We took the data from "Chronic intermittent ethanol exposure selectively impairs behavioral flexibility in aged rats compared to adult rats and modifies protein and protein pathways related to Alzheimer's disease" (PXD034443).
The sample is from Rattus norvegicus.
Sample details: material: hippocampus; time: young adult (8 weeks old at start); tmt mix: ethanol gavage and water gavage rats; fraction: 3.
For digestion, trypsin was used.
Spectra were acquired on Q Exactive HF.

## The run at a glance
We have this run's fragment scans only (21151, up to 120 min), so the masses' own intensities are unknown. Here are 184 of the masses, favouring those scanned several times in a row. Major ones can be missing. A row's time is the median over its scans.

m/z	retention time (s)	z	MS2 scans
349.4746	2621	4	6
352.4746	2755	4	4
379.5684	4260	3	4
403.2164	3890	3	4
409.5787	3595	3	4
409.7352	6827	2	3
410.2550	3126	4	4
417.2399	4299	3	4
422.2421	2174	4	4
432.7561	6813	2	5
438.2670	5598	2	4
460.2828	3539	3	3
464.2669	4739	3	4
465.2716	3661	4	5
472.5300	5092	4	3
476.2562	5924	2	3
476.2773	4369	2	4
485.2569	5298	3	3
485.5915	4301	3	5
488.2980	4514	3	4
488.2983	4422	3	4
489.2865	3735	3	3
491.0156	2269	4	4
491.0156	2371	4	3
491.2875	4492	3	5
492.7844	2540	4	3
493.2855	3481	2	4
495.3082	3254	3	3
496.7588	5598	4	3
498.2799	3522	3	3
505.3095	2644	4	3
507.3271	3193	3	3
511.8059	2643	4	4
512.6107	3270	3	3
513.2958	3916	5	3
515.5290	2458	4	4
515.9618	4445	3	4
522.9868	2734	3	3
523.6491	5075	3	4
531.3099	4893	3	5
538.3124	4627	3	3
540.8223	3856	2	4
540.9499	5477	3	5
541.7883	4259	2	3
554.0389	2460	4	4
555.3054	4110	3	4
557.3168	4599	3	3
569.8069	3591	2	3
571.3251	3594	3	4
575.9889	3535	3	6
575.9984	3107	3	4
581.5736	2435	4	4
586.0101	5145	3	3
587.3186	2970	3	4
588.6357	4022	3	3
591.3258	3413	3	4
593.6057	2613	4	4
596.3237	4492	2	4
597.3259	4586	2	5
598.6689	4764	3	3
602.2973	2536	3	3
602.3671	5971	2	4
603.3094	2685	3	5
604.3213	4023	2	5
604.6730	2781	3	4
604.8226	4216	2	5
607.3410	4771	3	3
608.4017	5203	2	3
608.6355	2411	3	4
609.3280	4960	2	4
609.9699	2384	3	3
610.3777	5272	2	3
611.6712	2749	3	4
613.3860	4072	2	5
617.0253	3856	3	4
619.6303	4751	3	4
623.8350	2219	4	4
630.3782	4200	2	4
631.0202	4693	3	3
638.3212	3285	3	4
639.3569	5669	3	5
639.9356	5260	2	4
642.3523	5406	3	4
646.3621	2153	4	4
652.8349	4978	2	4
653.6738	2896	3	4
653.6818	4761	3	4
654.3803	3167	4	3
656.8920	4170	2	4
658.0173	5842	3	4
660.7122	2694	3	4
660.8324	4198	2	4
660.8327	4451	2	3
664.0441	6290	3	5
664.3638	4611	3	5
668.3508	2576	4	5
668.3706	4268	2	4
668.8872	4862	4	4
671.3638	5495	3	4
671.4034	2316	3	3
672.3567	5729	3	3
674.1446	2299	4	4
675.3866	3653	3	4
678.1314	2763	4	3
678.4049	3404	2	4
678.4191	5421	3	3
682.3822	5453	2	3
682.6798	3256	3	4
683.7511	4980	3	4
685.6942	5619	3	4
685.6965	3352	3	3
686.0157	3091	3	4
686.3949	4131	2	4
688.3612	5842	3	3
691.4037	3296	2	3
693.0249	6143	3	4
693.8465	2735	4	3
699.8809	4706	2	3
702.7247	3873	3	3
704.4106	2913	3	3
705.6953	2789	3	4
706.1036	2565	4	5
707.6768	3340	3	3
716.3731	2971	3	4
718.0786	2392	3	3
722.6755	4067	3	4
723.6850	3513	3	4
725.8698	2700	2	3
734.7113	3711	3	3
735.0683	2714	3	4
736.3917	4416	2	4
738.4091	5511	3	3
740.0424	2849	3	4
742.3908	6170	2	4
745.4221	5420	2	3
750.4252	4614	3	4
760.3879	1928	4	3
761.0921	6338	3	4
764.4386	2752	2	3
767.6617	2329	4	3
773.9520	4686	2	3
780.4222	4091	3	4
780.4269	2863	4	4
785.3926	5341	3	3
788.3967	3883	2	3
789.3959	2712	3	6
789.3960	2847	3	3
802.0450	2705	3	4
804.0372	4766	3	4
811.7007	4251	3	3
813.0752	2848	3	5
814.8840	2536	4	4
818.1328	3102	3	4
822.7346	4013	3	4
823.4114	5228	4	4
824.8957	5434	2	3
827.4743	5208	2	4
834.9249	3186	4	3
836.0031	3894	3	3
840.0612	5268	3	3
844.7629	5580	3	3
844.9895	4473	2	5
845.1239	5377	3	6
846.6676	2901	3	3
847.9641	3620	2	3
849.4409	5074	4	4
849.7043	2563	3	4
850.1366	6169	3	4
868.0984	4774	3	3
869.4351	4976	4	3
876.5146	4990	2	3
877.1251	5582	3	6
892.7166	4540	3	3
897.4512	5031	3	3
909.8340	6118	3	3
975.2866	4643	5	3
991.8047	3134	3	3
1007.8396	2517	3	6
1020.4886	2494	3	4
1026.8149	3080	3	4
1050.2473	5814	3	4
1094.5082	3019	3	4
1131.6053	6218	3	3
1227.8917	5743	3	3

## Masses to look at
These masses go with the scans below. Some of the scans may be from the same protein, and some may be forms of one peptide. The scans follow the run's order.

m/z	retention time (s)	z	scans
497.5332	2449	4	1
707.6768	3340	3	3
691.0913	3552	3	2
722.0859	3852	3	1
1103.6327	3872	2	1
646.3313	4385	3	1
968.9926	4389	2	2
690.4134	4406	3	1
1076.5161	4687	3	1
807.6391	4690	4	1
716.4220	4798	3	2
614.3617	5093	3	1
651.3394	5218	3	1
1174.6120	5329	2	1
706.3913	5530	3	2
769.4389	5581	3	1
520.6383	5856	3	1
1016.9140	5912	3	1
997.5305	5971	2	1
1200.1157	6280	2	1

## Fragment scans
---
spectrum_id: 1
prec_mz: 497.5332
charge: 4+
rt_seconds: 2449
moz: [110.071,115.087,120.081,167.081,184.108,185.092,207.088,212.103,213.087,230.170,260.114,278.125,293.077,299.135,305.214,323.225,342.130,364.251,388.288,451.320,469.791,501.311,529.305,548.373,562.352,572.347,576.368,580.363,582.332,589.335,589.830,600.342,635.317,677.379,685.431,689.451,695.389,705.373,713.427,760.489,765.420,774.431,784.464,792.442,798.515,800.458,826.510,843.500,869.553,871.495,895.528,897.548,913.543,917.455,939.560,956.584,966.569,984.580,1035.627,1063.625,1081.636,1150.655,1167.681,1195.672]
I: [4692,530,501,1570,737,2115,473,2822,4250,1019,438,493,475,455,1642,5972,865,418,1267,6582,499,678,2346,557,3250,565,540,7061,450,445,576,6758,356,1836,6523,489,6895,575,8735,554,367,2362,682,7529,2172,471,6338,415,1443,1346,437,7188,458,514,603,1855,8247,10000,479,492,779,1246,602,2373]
Fragment matches:
451.32 y1 +K(+304.21)
580.36 y2 +E
695.39 y3 +D
792.44 y4 +P
529.31 b2 +(+304.21)-HS
600.34 b3 +A
713.43 b4 +I
826.51 b5 +L
897.55 b6 +A
984.58 b7 +S
1081.64 b8 +P
1195.67 b9 +N
562.35 y2-H2O
677.38 y3-H2O
774.43 y4-H2O
582.33 b3-H2O
966.57 b7-H2O
1063.63 b8-H2O
589.34 b9-H2O(2+)
589.83 b9-NH3(2+)
501.31 a2
572.35 a3
685.43 a4
798.52 a5
869.55 a6
956.58 a7
1167.68 a9
167.08 int(SP-H2O)
184.11 int(PN-CO)
185.09 int(SP)
212.10 int(PN)
213.09 int(PD)
299.14 int(SPN)
342.13 int(PDE)
110.07 immonium H
305.21 cleaved tag
Potential peptides: {"(+304.21)-HSAILASPNPDEK(+304.21)": "very high, 99%"}
Protein: Syntaxin-1A (Stx1a, P32851)

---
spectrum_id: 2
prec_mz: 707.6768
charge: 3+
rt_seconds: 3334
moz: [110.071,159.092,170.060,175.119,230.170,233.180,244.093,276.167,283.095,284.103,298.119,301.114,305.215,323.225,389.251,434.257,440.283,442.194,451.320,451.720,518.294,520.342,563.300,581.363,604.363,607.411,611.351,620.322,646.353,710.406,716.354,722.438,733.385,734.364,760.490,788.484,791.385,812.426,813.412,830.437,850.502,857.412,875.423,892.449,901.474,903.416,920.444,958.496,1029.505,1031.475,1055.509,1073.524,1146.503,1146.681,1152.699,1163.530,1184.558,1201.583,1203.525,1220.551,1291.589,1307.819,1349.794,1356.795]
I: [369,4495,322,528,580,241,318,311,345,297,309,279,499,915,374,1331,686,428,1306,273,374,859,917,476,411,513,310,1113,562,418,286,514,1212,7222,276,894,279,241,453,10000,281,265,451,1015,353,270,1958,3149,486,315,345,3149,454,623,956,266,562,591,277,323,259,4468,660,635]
Fragment matches:
175.12 y1 +R
276.17 y2 +T
389.25 y3 +I
518.29 y4 +E
646.35 y5 +Q
733.39 y6 +S
830.44 y7 +P
901.47 y8 +A
958.50 y9 +G
1073.52 y10 +D
1201.58 y11 +Q
434.26 b1 +(+304.21)-E
563.30 b2 +E
620.32 b3 +G
734.36 b4 +N
920.44 b5 +W
1163.53 b7 +QD
1220.55 b8 +G
1291.59 b9 +A
812.43 y7-H2O
813.41 y7-NH3
1055.51 y10-H2O
1184.56 y11-NH3
716.35 b4-H2O
903.42 b5-NH3
1031.48 b6-NH3
1146.50 b7-NH3
1203.53 b8-NH3
892.45 a5
244.09 int(QD)
301.11 int(EGN)
442.19 int(PSQE)
159.09 immonium W
305.22 cleaved tag
Potential peptides: {"(+304.21)-EEGNWQDGAPSQEITR": "very high, 99%"}
Protein: Tankyrase 1 binding protein 1 (Tnks1bp1, D3ZF26)
Likely co-fragmented peptide: (+304.21)-YLEC(+57.02)SALQQDGVK(+304.21) (3+), giving y1 451.32, b2 581.36, y3 607.41, b3 710.41, y4 722.44, y5 850.50

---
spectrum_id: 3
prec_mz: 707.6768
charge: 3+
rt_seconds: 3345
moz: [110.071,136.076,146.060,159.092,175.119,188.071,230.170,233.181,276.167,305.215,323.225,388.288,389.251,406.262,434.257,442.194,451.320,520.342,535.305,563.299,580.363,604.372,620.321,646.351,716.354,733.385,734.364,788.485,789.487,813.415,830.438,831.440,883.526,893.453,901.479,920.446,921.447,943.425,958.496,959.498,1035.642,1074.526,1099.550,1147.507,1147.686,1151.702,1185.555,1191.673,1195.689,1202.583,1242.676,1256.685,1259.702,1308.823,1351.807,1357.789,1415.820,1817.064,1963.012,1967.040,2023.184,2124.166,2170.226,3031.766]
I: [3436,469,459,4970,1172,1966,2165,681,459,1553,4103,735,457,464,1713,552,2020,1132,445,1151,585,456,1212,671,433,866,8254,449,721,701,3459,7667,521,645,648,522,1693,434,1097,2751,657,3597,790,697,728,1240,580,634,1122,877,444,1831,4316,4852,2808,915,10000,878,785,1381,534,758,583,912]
The same precursor as scan 2 and at about the same time. Shared peaks include scan 2's y1, y2, y3, y5, y6, y7, y8 and y9.
Fragment matches:
175.12 y1 +R
276.17 y2 +T
389.25 y3 +I
646.35 y5 +QE
733.39 y6 +S
830.44 y7 +P
901.48 y8 +A
958.50 y9 +G
434.26 b1 +(+304.21)-E
563.30 b2 +E
620.32 b3 +G
734.36 b4 +N
920.45 b5 +W
813.42 y7-NH3
716.35 b4-H2O
406.26 a1
535.31 a2
442.19 int(PSQE)
159.09 immonium W
305.22 cleaved tag
Potential peptides: {"(+304.21)-EEGNWQDGAPSQEITR": "very high, 99%"}
Protein: Tankyrase 1 binding protein 1 (Tnks1bp1, D3ZF26)

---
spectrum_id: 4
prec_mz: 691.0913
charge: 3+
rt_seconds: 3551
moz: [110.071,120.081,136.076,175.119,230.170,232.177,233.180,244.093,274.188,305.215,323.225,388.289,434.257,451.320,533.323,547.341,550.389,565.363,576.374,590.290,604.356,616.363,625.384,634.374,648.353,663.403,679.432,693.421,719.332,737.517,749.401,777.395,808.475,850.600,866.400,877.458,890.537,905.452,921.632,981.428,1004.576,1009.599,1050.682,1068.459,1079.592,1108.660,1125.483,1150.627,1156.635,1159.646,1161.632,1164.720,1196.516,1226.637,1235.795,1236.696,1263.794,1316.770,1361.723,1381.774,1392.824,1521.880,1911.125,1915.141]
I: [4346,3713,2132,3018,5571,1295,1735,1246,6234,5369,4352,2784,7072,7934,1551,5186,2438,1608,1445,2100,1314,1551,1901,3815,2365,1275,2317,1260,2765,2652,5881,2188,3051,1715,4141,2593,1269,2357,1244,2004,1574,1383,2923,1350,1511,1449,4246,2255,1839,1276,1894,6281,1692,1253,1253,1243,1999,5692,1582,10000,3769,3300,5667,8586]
Fragment matches:
451.32 y1 +K(+304.21)
550.39 y2 +V
679.43 y3 +E
808.48 y4 +E
1150.63 y7 +ENV
737.52 b1 +(+304.21)-K(+304.21)
850.60 b2 +I
921.63 b3 +A
1050.68 b4 +E
1164.72 b5 +N
1263.79 b6 +V
1392.82 b7 +E
1521.88 b8 +E
1235.80 a6
305.22 cleaved tag
Potential peptides: {"(+304.21)-K(+304.21)IAENVEEVK(+304.21)": "very high, 99%"}
Protein: Syntaxin-1A (Stx1a, P32851)

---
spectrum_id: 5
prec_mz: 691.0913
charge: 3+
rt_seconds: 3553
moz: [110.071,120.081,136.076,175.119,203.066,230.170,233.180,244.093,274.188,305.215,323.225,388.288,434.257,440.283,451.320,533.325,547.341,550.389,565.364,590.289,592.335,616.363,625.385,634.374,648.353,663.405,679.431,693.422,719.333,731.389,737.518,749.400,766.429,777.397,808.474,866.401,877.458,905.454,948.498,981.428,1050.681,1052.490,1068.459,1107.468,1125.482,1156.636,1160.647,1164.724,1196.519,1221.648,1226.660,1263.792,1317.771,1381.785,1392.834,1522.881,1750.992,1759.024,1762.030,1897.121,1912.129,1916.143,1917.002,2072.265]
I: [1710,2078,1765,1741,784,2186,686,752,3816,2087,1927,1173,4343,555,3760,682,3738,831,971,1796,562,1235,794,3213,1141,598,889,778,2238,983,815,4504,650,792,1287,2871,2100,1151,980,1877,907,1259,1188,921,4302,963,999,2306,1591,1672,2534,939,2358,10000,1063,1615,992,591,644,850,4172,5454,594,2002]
The same precursor as scan 4 and at about the same time. The peaks in common include scan 4's b4, b5, b6, b7, y1, y2, y3 and y4.
Fragment matches:
451.32 y1 +K(+304.21)
550.39 y2 +V
679.43 y3 +E
808.47 y4 +E
737.52 b1 +(+304.21)-K(+304.21)
1050.68 b4 +IAE
1164.72 b5 +N
1263.79 b6 +V
1392.83 b7 +E
305.22 cleaved tag
Potential peptides: {"(+304.21)-K(+304.21)IAENVEEVK(+304.21)": "high, 90%"}
Protein: Syntaxin-1A (Stx1a, P32851)

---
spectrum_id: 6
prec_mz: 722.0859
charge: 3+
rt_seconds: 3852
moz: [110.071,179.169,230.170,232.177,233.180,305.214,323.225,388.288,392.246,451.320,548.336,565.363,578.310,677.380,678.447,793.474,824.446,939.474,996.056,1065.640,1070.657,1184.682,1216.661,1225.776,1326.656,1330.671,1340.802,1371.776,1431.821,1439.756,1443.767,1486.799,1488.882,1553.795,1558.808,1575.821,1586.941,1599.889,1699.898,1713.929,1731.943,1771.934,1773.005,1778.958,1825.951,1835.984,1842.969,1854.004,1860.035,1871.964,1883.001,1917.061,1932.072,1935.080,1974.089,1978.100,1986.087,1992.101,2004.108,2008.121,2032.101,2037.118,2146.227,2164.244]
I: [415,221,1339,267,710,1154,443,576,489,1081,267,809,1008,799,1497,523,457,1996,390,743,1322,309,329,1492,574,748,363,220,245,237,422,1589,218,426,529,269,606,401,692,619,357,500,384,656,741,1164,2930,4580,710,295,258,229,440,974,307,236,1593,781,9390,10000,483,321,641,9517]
Fragment matches:
451.32 y1 +K(+304.21)
565.36 y2 +N
678.45 y3 +L
793.47 y4 +D
1225.78 y5 +K(+304.21)
1340.80 y6 +D
1586.94 y8 +VF
1773.01 y10 +GE
392.25 b1 +(+304.21)-S
578.31 b3 +GE
677.38 b4 +V
824.45 b5 +F
939.47 b6 +D
1371.78 b7 +K(+304.21)
1486.80 b8 +D
1599.89 b9 +L
1713.93 b10 +N
548.34 y2-NH3
2164.24 parent
305.21 cleaved tag
Potential peptides: {"(+304.21)-SGEVFDK(+304.21)DLNK(+304.21)": "very high, 99%"}
Protein: Dishevelled associated activator of morphogenesis 2 (Daam2, A0A0G2K988)

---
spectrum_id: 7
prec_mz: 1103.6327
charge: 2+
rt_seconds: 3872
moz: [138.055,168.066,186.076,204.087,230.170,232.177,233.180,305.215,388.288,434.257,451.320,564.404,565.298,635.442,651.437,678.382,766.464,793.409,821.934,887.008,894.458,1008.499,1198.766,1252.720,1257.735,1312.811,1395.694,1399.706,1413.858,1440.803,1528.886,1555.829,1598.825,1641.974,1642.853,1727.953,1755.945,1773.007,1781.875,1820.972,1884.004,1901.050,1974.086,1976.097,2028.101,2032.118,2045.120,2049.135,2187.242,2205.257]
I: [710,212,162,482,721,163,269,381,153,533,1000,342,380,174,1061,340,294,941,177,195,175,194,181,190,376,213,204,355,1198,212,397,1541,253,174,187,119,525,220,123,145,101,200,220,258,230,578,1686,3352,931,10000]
Fragment matches:
451.32 y1 +K(+304.21)
564.40 y2 +L
651.44 y3 +S
766.46 y4 +D
1198.77 y5 +K(+304.21)
1312.81 y6 +N
1413.86 y7 +T
1528.89 y8 +D
1641.97 y9 +L
1773.01 y10 +M
887.01 y10(2+)
434.26 b1 +(+304.21)-E
565.30 b2 +M
678.38 b3 +L
793.41 b4 +D
894.46 b5 +T
1008.50 b6 +N
1440.80 b7 +K(+304.21)
1555.83 b8 +D
1642.85 b9 +S
821.93 b9(2+)
1755.95 b10 +L
1727.95 a10
305.22 cleaved tag
Potential peptides: {"(+304.21)-EMLDTNK(+304.21)DSLK(+304.21)": "very high, 99%"}
Protein: AP-3 complex subunit beta (Ap3b2, A0ABK0LE23)

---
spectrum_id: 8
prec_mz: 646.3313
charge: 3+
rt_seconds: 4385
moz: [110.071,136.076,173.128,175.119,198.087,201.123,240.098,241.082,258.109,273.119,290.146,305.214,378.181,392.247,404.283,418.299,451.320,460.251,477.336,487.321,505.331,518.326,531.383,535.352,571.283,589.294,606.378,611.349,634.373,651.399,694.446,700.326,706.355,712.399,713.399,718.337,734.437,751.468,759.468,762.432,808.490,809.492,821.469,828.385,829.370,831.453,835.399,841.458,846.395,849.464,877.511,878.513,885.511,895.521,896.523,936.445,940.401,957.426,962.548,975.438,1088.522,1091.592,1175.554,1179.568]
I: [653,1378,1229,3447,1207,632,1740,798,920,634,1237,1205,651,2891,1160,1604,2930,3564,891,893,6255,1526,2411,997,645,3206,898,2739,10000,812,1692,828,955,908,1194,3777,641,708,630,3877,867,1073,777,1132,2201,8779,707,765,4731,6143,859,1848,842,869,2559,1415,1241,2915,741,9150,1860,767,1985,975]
Fragment matches:
175.12 y1 +R
290.15 y2 +N(+0.98)
460.25 y4 +GL
589.29 y5 +E
718.34 y6 +E
846.40 y7 +Q
975.44 y8 +E
1088.52 y9 +I
1175.55 y10 +S
392.25 b1 +(+304.21)-S
505.33 b2 +I
634.37 b3 +E
762.43 b4 +Q
849.46 b5 +S
962.55 b6 +I
1091.59 b7 +E
273.12 y2-NH3
571.28 y5-H2O
700.33 y6-H2O
828.39 y7-H2O
829.37 y7-NH3
957.43 y8-H2O
487.32 b2-H2O
831.45 b5-H2O
477.34 a2
606.38 a3
734.44 a4
821.47 a5
173.13 int(SI-CO)
201.12 int(SI)
240.10 int(EQ-H2O)
258.11 int(EQ)
305.21 cleaved tag
Potential peptides: {"(+304.21)-SIEQSIEQEEGLN(+0.98)R": "very high, 99%"}
Protein: Syntaxin-1A (Stx1a, P32851)

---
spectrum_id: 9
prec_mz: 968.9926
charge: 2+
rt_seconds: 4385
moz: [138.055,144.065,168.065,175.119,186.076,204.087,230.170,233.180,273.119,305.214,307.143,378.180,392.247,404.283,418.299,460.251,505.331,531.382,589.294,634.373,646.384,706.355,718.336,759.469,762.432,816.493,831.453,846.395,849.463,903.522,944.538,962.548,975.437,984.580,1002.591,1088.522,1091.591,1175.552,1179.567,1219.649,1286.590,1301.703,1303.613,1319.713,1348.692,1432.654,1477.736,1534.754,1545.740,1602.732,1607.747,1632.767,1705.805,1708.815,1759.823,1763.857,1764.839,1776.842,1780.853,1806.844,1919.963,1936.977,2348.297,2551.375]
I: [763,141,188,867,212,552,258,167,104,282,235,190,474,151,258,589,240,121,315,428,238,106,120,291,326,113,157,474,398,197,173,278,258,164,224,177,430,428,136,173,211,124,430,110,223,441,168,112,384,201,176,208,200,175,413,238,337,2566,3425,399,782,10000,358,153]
The same neutral mass as scan 8, in a different charge state and at about the same time. The peaks in common include scan 8's y1, y4, y5, y6, y7, y8, y9 and y10.
Fragment matches:
175.12 y1 +R
460.25 y4 +GLN(+0.98)
589.29 y5 +E
718.34 y6 +E
846.40 y7 +Q
975.44 y8 +E
1088.52 y9 +I
1175.55 y10 +S
1303.61 y11 +Q
1432.65 y12 +E
1545.74 y13 +I
392.25 b1 +(+304.21)-S
505.33 b2 +I
634.37 b3 +E
762.43 b4 +Q
849.46 b5 +S
962.55 b6 +I
1091.59 b7 +E
1219.65 b8 +Q
1348.69 b9 +E
1477.74 b10 +E
1534.75 b11 +G
273.12 y2-NH3
1286.59 y11-NH3
831.45 b5-H2O
944.54 b6-H2O
1936.98 parent
305.21 cleaved tag
Potential peptides: {"(+304.21)-SIEQSIEQEEGLN(+0.98)R": "very high, 99%"}
Protein: Syntaxin-1A (Stx1a, P32851)

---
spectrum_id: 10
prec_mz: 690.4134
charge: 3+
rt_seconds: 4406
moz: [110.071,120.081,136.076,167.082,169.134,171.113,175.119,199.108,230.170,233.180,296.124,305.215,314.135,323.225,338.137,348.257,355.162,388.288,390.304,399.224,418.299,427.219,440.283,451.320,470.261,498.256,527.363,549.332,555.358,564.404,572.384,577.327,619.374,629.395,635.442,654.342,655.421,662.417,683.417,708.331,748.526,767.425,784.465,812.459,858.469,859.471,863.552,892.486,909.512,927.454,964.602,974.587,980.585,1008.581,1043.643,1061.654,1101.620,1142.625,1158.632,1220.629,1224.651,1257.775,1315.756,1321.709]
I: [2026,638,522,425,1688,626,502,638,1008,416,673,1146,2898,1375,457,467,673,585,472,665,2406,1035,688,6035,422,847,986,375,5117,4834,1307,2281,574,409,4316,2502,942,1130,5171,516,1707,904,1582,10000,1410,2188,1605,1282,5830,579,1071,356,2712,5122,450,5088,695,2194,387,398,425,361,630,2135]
Fragment matches:
451.32 y1 +K(+304.21)
564.40 y2 +L
635.44 y3 +A
748.53 y4 +L
863.55 y5 +D
964.60 y6 +T
1061.65 y7 +P
1257.78 y9 +PV
629.40 y9(2+)
418.30 b1 +(+304.21)-L
555.36 b2 +H
683.42 b3 +Q
812.46 b4 +E
909.51 b5 +P
1008.58 b6 +V
1321.71 b9 +PTD
1043.64 y7-H2O
892.49 b5-NH3
390.30 a1
527.36 a2
655.42 a3
784.47 a4
980.59 a6
171.11 int(PT-CO)
199.11 int(PT)
296.12 int(PTD-H2O)
314.14 int(PTD)
355.16 int(QEP)
427.22 int(PTDL)
498.26 int(PTDLA)
110.07 immonium H
305.22 cleaved tag
Potential peptides: {"(+304.21)-LHQEPVPTDLALK(+304.21)": "very high, 99%"}
Protein: FYVE and coiled-coil domain-containing protein 1 (Fyco1, D3Z9D2)

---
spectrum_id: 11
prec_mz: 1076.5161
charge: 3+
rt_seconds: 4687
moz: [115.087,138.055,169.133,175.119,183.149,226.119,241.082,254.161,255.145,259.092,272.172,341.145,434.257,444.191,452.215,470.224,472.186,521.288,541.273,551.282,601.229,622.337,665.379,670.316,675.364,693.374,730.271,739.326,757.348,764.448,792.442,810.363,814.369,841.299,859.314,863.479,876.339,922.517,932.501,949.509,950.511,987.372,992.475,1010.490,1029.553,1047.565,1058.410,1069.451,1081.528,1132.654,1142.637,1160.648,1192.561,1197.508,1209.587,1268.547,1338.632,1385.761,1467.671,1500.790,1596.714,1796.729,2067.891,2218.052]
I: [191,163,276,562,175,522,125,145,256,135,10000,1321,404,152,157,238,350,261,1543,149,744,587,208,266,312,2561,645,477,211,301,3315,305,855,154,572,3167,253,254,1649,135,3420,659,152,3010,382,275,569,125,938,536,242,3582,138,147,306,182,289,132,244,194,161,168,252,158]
Fragment matches:
175.12 y1 +R
272.17 y2 +P
541.27 y5 +PGD
670.32 y6 +E
757.35 y7 +S
814.37 y8 +G
1010.49 y10 +PV
1081.53 y11 +A
1209.59 y12 +Q
1338.63 y13 +E
1467.67 y14 +E
1596.71 y15 +E
2067.89 y19
434.26 b1 +(+304.21)-E
521.29 b2 +S
622.34 b3 +T
693.37 b4 +A
792.44 b5 +V
863.48 b6 +A
950.51 b7 +S
1047.57 b8 +P
1160.65 b9 +L
1385.76 b11 +PQ
1500.79 b12 +D
2218.05 b18
254.16 y2-H2O
255.15 y2-NH3
992.48 y10-H2O
1192.56 y12-NH3
675.36 b4-H2O
932.50 b7-H2O
1029.55 b8-H2O
1142.64 b9-H2O
665.38 a4
764.45 a5
922.52 a7
1132.65 a9
226.12 int(PQ)
241.08 int(EE-H2O)
259.09 int(EE)
341.15 int(PQD)
470.22 int(PVGSE)
472.19 int(PQDM)
551.28 int(PLPQD)
601.23 int(PQDME)
730.27 int(PQDMEE)
Potential peptides: {"(+304.21)-ESTAVASPLPQDMEEEQAPVGSEPGDPR": "very high, 99%"}
Protein: Tankyrase 1 binding protein 1 (Tnks1bp1, D3ZF26)

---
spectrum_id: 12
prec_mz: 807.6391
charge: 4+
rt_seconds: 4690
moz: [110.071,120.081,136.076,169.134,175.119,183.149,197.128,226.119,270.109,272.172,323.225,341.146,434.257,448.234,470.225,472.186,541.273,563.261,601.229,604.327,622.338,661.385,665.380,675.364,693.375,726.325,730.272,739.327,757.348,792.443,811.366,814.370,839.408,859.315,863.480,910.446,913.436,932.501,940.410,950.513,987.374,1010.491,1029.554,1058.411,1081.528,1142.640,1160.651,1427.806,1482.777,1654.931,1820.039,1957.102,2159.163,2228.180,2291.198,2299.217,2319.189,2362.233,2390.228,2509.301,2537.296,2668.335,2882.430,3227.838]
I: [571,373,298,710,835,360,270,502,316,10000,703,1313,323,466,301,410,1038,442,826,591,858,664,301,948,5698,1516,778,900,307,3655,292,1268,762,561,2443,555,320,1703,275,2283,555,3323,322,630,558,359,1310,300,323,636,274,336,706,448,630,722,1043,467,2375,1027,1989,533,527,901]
The same neutral mass as scan 11, in a different charge state and at about the same time. The peaks in common include scan 11's b9, y1, y2, y5, y7, y8, y10 and y11.
Fragment matches:
175.12 y1 +R
272.17 y2 +P
541.27 y5 +PGD
757.35 y7 +SE
814.37 y8 +G
913.44 y9 +V
1010.49 y10 +P
1081.53 y11 +A
434.26 b1 +(+304.21)-E
622.34 b3 +ST
693.38 b4 +A
792.44 b5 +V
863.48 b6 +A
950.51 b7 +S
1160.65 b9 +PL
604.33 b3-H2O
675.36 b4-H2O
932.50 b7-H2O
1029.55 b8-H2O
1142.64 b9-H2O
1482.78 b12-H2O
665.38 a4
169.13 int(PV-CO)
197.13 int(PV)
226.12 int(PQ)
270.11 int(PGD)
341.15 int(PQD)
470.23 int(PVGSE)
472.19 int(PQDM)
601.23 int(PQDME)
730.27 int(PQDMEE)
Potential peptides: {"(+304.21)-ESTAVASPLPQDMEEEQAPVGSEPGDPR": "very high, 99%"}
Protein: Tankyrase 1 binding protein 1 (Tnks1bp1, D3ZF26)

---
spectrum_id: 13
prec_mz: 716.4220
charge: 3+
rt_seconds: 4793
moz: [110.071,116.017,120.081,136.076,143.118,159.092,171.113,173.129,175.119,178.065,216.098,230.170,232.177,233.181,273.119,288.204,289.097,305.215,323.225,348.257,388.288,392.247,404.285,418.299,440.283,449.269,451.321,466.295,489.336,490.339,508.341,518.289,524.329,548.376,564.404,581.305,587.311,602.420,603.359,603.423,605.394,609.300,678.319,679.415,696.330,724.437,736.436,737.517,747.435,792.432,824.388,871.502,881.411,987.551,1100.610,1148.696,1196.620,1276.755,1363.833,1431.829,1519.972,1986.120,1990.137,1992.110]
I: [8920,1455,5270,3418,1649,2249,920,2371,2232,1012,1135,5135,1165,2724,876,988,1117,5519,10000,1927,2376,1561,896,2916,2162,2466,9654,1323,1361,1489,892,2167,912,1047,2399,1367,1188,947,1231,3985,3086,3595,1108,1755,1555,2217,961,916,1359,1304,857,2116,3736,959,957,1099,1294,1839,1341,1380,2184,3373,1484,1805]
Fragment matches:
451.32 y1 +K(+304.21)
564.40 y2 +I
724.44 y3 +C(+57.02)
871.50 y4 +F
1100.61 y6 +TQ
737.52 b1 +(+304.21)-K(+304.21)
524.33 b3(2+) +YF
1148.70 b4 +T
1276.76 b5 +Q
792.43 b7(2+) +FC(+57.02)
120.08 immonium F
136.08 immonium Y
305.22 cleaved tag
Potential peptides: {"(+304.21)-K(+304.21)YFTQFC(+57.02)IK(+304.21)": "very high, 99%"}
Protein: Vacuolar protein sorting-associated protein 53 homolog (Vps53, A6HGU5)

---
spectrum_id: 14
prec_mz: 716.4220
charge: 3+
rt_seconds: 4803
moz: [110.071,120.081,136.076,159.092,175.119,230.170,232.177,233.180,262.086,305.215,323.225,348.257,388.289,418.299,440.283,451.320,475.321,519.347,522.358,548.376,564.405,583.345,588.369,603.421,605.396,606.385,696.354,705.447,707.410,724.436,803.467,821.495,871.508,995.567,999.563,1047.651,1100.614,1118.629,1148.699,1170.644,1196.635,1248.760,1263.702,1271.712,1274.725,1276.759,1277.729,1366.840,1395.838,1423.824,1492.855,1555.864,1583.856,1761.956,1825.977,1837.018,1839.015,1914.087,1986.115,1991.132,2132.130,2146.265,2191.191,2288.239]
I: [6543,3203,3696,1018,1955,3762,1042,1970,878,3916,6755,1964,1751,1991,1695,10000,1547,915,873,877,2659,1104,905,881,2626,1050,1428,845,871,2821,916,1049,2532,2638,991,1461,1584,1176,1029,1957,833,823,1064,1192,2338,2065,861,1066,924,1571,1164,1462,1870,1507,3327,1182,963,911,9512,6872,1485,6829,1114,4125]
The same precursor as scan 13 and at about the same time. Recurring here: scan 13's b4, b5, y1, y2, y3, y4 and y6.
Fragment matches:
451.32 y1 +K(+304.21)
564.41 y2 +I
724.44 y3 +C(+57.02)
871.51 y4 +F
999.56 y5 +Q
1100.61 y6 +T
1047.65 b3 +(+304.21)-K(+304.21)YF
1148.70 b4 +T
1276.76 b5 +Q
1423.82 b6 +F
1583.86 b7 +C(+57.02)
707.41 y3-NH3
1248.76 a5
1395.84 a6
1555.86 a7
120.08 immonium F
136.08 immonium Y
305.22 cleaved tag
Potential peptides: {"(+304.21)-K(+304.21)YFTQFC(+57.02)IK(+304.21)": "very high, 99%"}
Protein: Vacuolar protein sorting-associated protein 53 homolog (Vps53, A6HGU5)

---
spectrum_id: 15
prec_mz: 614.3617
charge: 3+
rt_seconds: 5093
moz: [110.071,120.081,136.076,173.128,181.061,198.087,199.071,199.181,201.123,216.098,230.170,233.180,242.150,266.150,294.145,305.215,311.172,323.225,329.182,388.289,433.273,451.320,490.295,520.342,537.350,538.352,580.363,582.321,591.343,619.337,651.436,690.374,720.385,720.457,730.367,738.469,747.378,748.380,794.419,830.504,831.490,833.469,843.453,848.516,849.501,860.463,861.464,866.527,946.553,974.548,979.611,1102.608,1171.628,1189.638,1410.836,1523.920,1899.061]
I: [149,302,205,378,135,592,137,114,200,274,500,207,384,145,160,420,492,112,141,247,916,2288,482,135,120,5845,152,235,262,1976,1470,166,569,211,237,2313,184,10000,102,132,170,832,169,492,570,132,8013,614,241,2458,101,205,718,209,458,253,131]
Fragment matches:
451.32 y1 +K(+304.21)
538.35 y2 +S
651.44 y3 +L
738.47 y4 +S
866.53 y5 +Q
979.61 y6 +L
433.27 b1 +(+304.21)-Q
490.30 b2 +G
619.34 b3 +E
748.38 b4 +E
861.46 b5 +L
974.55 b6 +L
1102.61 b7 +Q
1189.64 b8 +S
520.34 y2-H2O
720.46 y4-H2O
848.52 y5-H2O
849.50 y5-NH3
730.37 b4-H2O
843.45 b5-H2O
1171.63 b8-H2O
591.34 a3
720.39 a4
833.47 a5
946.55 a6
173.13 int(SL-CO)
198.09 int(QS-H2O)
201.12 int(SL)
216.10 int(QS)
242.15 int(LQ)
311.17 int(LQS-H2O)
329.18 int(LQS)
305.22 cleaved tag
Potential peptides: {"(+304.21)-QGEELLQSLSK(+304.21) as its M+1 isotope": "very high, 99%"}
Protein: Stalled ribosome sensor GCN1 (Gcn1, F1LRI5)

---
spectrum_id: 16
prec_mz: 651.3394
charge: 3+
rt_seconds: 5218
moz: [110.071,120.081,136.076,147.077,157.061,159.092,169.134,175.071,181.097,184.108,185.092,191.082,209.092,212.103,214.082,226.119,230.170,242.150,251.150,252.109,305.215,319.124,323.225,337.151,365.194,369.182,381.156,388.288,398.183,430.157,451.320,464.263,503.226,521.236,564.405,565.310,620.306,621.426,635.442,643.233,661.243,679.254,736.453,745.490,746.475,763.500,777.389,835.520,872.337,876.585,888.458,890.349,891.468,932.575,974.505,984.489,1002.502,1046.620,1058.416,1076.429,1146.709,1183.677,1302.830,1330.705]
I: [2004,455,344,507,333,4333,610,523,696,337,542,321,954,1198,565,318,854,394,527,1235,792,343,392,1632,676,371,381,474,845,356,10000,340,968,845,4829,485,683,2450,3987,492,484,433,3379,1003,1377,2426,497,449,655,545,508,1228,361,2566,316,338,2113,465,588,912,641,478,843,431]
Fragment matches:
451.32 y1 +K(+304.21)
564.41 y2 +L
635.44 y3 +A
763.50 y4 +Q
876.59 y5 +L
175.07 b2 +SS
319.12 b4 +GS
679.25 b8
890.35 b10 +PN
1076.43 b11 +W
745.49 y4-H2O
746.48 y4-NH3
157.06 b2-H2O
214.08 b3-H2O
430.16 b5-H2O
661.24 b8-H2O
872.34 b10-H2O
1058.42 b11-H2O
147.08 a2
184.11 int(PN-CO)
185.09 int(SP)
212.10 int(PN)
242.15 int(LQ)
398.18 int(PNW)
159.09 immonium W
305.22 cleaved tag
Potential peptides: {"SSGSEGSSPNWLQALK(+304.21)": "very high, 99%"}
Protein: Tankyrase 1 binding protein 1 (Tnks1bp1, D3ZF26)

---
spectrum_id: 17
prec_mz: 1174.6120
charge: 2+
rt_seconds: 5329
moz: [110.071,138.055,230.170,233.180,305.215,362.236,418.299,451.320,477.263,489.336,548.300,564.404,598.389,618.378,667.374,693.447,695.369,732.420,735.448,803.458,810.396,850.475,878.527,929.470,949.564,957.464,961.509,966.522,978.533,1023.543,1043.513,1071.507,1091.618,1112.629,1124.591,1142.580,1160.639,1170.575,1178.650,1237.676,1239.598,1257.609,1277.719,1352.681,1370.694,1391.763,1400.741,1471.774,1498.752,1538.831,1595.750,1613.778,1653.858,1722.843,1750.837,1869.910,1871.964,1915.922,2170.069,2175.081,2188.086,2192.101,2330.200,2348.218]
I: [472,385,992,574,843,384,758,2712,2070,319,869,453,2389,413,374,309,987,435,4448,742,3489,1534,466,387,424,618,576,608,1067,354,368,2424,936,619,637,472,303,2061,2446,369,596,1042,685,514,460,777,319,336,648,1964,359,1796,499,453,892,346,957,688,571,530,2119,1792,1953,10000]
Fragment matches:
451.32 y1 +K(+304.21)
598.39 y2 +F
735.45 y3 +H
850.48 y4 +D
978.53 y5 +Q
1091.62 y6 +L
1178.65 y7 +S
1277.72 y8 +V
1391.76 y9 +N
1538.83 y10 +F
1653.86 y11 +D
1871.96 y13 +AF
362.24 b1 +(+304.21)-G
477.26 b2 +D
548.30 b3 +A
695.37 b4 +F
810.40 b5 +D
957.46 b6 +F
1071.51 b7 +N
1170.58 b8 +V
1257.61 b9 +S
1370.69 b10 +L
1498.75 b11 +Q
1613.78 b12 +D
1750.84 b13 +H
961.51 y5-NH3
1160.64 y7-H2O
1239.60 b9-H2O
1352.68 b10-H2O
667.37 a4
929.47 a6
1043.51 a7
1142.58 a8
1722.84 a13
2348.22 parent
110.07 immonium H
305.22 cleaved tag
Potential peptides: {"(+304.21)-GDAFDFNVSLQDHFK(+304.21)": "very high, 99%"}
Protein: Adaptin ear-binding coat-associated protein 1 (Necap1, P69682)

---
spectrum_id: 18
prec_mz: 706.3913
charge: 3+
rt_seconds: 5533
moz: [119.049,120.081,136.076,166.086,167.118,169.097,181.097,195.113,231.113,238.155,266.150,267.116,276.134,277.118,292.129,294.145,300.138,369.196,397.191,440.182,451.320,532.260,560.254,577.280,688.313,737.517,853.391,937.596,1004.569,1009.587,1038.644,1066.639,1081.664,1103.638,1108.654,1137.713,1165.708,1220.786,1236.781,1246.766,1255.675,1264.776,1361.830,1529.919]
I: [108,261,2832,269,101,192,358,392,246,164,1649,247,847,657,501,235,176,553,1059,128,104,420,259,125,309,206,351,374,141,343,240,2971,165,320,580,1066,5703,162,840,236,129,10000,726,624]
Fragment matches:
166.09 y1 +F
294.15 y2 +Q
853.39 y7
737.52 b1 +(+304.21)-K(+304.21)
937.60 b3 +AE
1066.64 b4 +E
1165.71 b5 +V
1264.78 b6 +V
1361.83 b7 +P
1529.92 b9 +PA
276.13 y2-H2O
277.12 y2-NH3
440.18 y3-NH3
1246.77 b6-H2O
1038.64 a4
1137.71 a5
1236.78 a6
167.12 int(PP-CO)
169.10 int(PA)
195.11 int(PP)
266.15 int(PPA)
292.13 int(YQ)
300.14 int(PAM)
397.19 int(PPAM)
560.25 int(PPAMY)
688.31 int(PPAMYQ)
120.08 immonium F
136.08 immonium Y
Potential peptides: {"(+304.21)-K(+304.21)AEEVVPPAMYQF": "very high, 99%"}
Protein: MICOS complex subunit MIC13 (Micos13, M0R719)

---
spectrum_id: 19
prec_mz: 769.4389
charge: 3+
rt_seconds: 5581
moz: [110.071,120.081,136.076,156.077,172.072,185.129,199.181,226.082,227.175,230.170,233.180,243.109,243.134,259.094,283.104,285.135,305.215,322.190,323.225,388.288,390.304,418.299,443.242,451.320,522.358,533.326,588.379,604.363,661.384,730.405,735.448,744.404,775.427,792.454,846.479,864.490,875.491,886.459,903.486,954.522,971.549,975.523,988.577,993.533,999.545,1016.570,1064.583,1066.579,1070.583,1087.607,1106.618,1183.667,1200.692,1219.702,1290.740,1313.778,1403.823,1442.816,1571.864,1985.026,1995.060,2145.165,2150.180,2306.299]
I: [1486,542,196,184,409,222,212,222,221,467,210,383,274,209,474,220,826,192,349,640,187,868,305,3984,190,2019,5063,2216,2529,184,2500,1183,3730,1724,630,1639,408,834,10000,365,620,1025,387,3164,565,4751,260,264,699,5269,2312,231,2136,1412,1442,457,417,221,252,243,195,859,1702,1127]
Fragment matches:
451.32 y1 +K(+304.21)
588.38 y2 +H
735.45 y3 +F
864.49 y4 +E
993.53 y5 +E
1106.62 y6 +I
1219.70 y7 +L
1290.74 y8 +A
1403.82 y9 +L
418.30 b1 +(+304.21)-L
533.33 b2 +D
604.36 b3 +A
661.38 b4 +G
775.43 b5 +N
903.49 b6 +Q
1016.57 b7 +L
1087.61 b8 +A
1200.69 b9 +L
1313.78 b10 +I
1442.82 b11 +E
1571.86 b12 +E
846.48 y4-H2O
975.52 y5-H2O
886.46 b6-NH3
999.55 b7-NH3
1070.58 b8-NH3
1183.67 b9-NH3
390.30 a1
875.49 a6
988.58 a7
2306.30 parent
172.07 int(GN)
185.13 int(LA)
199.18 int(LI-CO)
227.18 int(LI)
243.11 int(NQ)
243.13 int(IE)
259.09 int(EE)
285.14 int(FH)
110.07 immonium H
120.08 immonium F
305.22 cleaved tag
Potential peptides: {"(+304.21)-LDAGNQLALIEEFHK(+304.21)": "very high, 99%"}
Protein: Stalled ribosome sensor GCN1 (Gcn1, F1LRI5)

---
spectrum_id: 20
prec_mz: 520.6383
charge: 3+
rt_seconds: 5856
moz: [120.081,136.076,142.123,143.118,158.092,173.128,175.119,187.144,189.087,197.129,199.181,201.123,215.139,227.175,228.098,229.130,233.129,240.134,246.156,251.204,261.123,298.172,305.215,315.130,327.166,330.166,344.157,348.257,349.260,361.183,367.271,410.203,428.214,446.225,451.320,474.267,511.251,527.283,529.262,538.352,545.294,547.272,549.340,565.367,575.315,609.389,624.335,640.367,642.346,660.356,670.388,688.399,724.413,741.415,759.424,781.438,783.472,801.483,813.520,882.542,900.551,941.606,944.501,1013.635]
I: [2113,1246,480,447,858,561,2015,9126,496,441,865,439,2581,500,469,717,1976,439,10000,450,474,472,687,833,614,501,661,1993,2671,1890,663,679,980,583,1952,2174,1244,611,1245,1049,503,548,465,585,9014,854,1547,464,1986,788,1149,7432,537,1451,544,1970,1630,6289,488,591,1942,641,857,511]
Fragment matches:
175.12 y1 +R
246.16 y2 +A
361.18 y3 +D
474.27 y4 +L
575.32 y5 +T
688.40 y6 +L
801.48 y7 +L
900.55 y8 +V
1013.64 y9 +L
215.14 b2 +TL
547.27 b6
660.36 b7 +L
759.42 b8 +V
158.09 y1-NH3
229.13 y2-NH3
344.16 y3-NH3
670.39 y6-H2O
783.47 y7-H2O
882.54 y8-H2O
197.13 b2-H2O
529.26 b6-H2O
642.35 b7-H2O
741.42 b8-H2O
187.14 a2
173.13 int(SL-CO)
189.09 int(TS)
199.18 int(LL-CO)
201.12 int(SL)
227.18 int(LL)
330.17 int(TLD)
Potential peptides: {"TLTSGSLVLLTLDAR": "very high, 99%"}
Protein: AP-3 complex subunit beta (Ap3b2, A0ABK0LE23)

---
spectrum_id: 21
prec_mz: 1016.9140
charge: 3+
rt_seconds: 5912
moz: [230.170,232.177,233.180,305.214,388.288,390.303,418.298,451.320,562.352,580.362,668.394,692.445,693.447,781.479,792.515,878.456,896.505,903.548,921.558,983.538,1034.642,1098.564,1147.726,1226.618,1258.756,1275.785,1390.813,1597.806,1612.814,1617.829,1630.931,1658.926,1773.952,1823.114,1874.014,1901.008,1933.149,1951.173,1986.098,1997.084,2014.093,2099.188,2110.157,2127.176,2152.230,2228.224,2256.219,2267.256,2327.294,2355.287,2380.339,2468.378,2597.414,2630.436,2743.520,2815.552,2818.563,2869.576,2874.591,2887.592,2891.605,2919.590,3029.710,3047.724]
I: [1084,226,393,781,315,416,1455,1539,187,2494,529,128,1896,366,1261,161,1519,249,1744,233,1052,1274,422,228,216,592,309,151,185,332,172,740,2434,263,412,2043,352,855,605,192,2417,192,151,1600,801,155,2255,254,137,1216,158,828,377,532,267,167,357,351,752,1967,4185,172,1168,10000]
Fragment matches:
451.32 y1 +K(+304.21)
580.36 y2 +E
693.45 y3 +I
792.52 y4 +V
921.56 y5 +E
1034.64 y6 +I
1147.73 y7 +L
1275.79 y8 +Q
1390.81 y9 +D
1823.11 y10 +K(+304.21)
1951.17 y11 +Q
2468.38 y16
418.30 b1 +(+304.21)-L
668.39 b3 +YS
781.48 b4 +L
896.51 b5 +D
983.54 b6 +S
1098.56 b7 +D
1226.62 b8 +Q
1658.93 b9 +K(+304.21)
1773.95 b10 +D
562.35 y2-H2O
903.55 y5-H2O
1258.76 y8-NH3
1933.15 y11-H2O
1997.08 b12-H2O
2110.16 b13-H2O
390.30 a1
1630.93 a9
305.21 cleaved tag
Potential peptides: {"(+304.21)-LYSLDSDQK(+304.21)DQLIEVIEK(+304.21)": "very high, 99%"}
Protein: AP-3 complex subunit beta (Ap3b2, A0ABK0LE23)

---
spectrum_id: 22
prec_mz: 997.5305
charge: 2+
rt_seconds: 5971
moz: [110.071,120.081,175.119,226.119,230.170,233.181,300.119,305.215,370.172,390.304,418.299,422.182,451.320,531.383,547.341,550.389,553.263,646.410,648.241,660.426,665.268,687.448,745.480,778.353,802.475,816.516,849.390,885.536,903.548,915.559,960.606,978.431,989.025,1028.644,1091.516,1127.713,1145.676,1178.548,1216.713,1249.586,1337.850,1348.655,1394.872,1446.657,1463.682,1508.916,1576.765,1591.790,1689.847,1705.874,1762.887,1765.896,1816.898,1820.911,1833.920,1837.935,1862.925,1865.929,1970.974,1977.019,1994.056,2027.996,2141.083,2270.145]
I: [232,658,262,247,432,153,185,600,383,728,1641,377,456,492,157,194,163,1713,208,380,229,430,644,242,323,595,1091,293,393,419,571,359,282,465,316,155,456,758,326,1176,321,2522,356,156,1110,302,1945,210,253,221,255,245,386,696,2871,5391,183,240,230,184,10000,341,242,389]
Fragment matches:
175.12 y1 +R
422.18 y3 +C(+57.02)S
665.27 y5 +NE
778.35 y6 +L
849.39 y7 +A
978.43 y8 +E
1091.52 y9 +L
1178.55 y10 +S
1249.59 y11 +A
1348.66 y12 +V
1463.68 y13 +D
1576.77 y14 +L
418.30 b1 +(+304.21)-I
531.38 b2 +L
646.41 b3 +D
745.48 b4 +V
816.52 b5 +A
903.55 b6 +S
1145.68 b8 +LE
1216.71 b9 +A
648.24 y5-NH3
1446.66 y13-NH3
885.54 b6-H2O
390.30 a1
989.03 parent-NH3(2+)
1994.06 parent
305.22 cleaved tag
Potential peptides: {"(+304.21)-ILDVASLEALNEC(+57.02)SR": "very high, 99%"}
Protein: Stalled ribosome sensor GCN1 (Gcn1, F1LRI5)

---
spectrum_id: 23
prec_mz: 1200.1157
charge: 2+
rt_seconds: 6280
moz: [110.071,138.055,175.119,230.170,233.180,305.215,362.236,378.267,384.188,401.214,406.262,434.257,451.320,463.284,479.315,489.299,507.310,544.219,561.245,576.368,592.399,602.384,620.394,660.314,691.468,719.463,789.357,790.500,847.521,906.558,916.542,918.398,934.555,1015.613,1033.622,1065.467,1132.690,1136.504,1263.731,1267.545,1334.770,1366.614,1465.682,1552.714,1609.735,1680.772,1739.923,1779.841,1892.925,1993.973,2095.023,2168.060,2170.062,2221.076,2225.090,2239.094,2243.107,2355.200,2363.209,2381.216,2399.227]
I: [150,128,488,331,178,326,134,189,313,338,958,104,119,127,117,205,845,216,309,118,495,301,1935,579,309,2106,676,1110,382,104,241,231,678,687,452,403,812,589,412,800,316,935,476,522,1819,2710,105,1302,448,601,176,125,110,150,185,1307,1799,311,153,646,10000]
Fragment matches:
175.12 y1 +R
401.21 y3 +PE
561.25 y4 +C(+57.02)
660.31 y5 +V
789.36 y6 +E
918.40 y7 +E
1065.47 y8 +F
1136.50 y9 +A
1267.55 y10 +M
1366.61 y11 +V
1465.68 y12 +V
1552.71 y13 +S
1609.74 y14 +G
1680.77 y15 +A
1779.84 y16 +V
1892.93 y17 +L
1993.97 y18 +T
406.26 b1 +(+304.21)-T
507.31 b2 +T
620.39 b3 +L
719.46 b4 +V
790.50 b5 +A
847.52 b6 +G
934.56 b7 +S
1033.62 b8 +V
1132.69 b9 +V
1263.73 b10 +M
1334.77 b11 +A
1739.92 b14 +FEE
384.19 y3-NH3
544.22 y4-NH3
489.30 b2-H2O
602.38 b3-H2O
916.54 b7-H2O
1015.61 b8-H2O
378.27 a1
479.32 a2
592.40 a3
691.47 a4
906.56 a7
2399.23 parent
305.22 cleaved tag
Potential peptides: {"(+304.21)-TTLVAGSVVMAFEEVC(+57.02)PER": "very high, 99%"}
Protein: AP-3 complex subunit beta (Ap3b2, A0ABK0LE23)

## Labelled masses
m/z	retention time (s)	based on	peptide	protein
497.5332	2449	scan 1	(+304.21)-HSAILASPNPDEK(+304.21)	Stx1a
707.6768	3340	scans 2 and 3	(+304.21)-EEGNWQDGAPSQEITR	Tnks1bp1
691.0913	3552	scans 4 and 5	(+304.21)-K(+304.21)IAENVEEVK(+304.21)	Stx1a
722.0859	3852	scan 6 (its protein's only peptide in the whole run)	(+304.21)-SGEVFDK(+304.21)DLNK(+304.21)	Daam2 (rests on one peptide)
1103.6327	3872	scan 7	(+304.21)-EMLDTNK(+304.21)DSLK(+304.21)	Ap3b2
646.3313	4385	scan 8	(+304.21)-SIEQSIEQEEGLN(+0.98)R	Stx1a
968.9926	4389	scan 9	(+304.21)-SIEQSIEQEEGLN(+0.98)R	Stx1a
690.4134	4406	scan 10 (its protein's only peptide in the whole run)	(+304.21)-LHQEPVPTDLALK(+304.21)	Fyco1 (rests on one peptide)
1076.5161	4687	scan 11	(+304.21)-ESTAVASPLPQDMEEEQAPVGSEPGDPR	Tnks1bp1
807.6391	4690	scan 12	(+304.21)-ESTAVASPLPQDMEEEQAPVGSEPGDPR	Tnks1bp1
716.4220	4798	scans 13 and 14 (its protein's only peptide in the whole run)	(+304.21)-K(+304.21)YFTQFC(+57.02)IK(+304.21)	Vps53 (rests on one peptide)
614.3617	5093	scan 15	(+304.21)-QGEELLQSLSK(+304.21) as its M+1 isotope	Gcn1
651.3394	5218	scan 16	SSGSEGSSPNWLQALK(+304.21)	Tnks1bp1
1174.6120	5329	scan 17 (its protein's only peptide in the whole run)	(+304.21)-GDAFDFNVSLQDHFK(+304.21)	Necap1 (rests on one peptide)
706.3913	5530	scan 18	(+304.21)-K(+304.21)AEEVVPPAMYQF	Micos13
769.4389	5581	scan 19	(+304.21)-LDAGNQLALIEEFHK(+304.21)	Gcn1
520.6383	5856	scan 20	TLTSGSLVLLTLDAR	Ap3b2
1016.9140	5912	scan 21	(+304.21)-LYSLDSDQK(+304.21)DQLIEVIEK(+304.21)	Ap3b2
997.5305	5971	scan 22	(+304.21)-ILDVASLEALNEC(+57.02)SR	Gcn1
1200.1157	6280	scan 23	(+304.21)-TTLVAGSVVMAFEEVC(+57.02)PER	Ap3b2

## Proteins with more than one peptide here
- Scans 1, 4, 5, 8 and 9: 3 peptides of Syntaxin-1A (Stx1a, P32851). These scans cover residues 46-55, 58-70 and 95-108 of its 288 residues.
- Scans 2, 3, 11, 12 and 16: 3 peptides of Tankyrase 1 binding protein 1 (Tnks1bp1, D3ZF26). These scans cover residues 8-35, 1031-1046 and 1684-1699 of its 1705 residues.
- Scans 7, 20, 21 and 23: 4 peptides of AP-3 complex subunit beta (Ap3b2, A0ABK0LE23). These scans cover residues 87-97, 215-232, 238-256 and 1081-1095 of its 1125 residues.
- Scans 15, 19 and 22: 3 peptides of Stalled ribosome sensor GCN1 (Gcn1, F1LRI5). These scans cover residues 2223-2237 and 2624-2649 of its 2671 residues.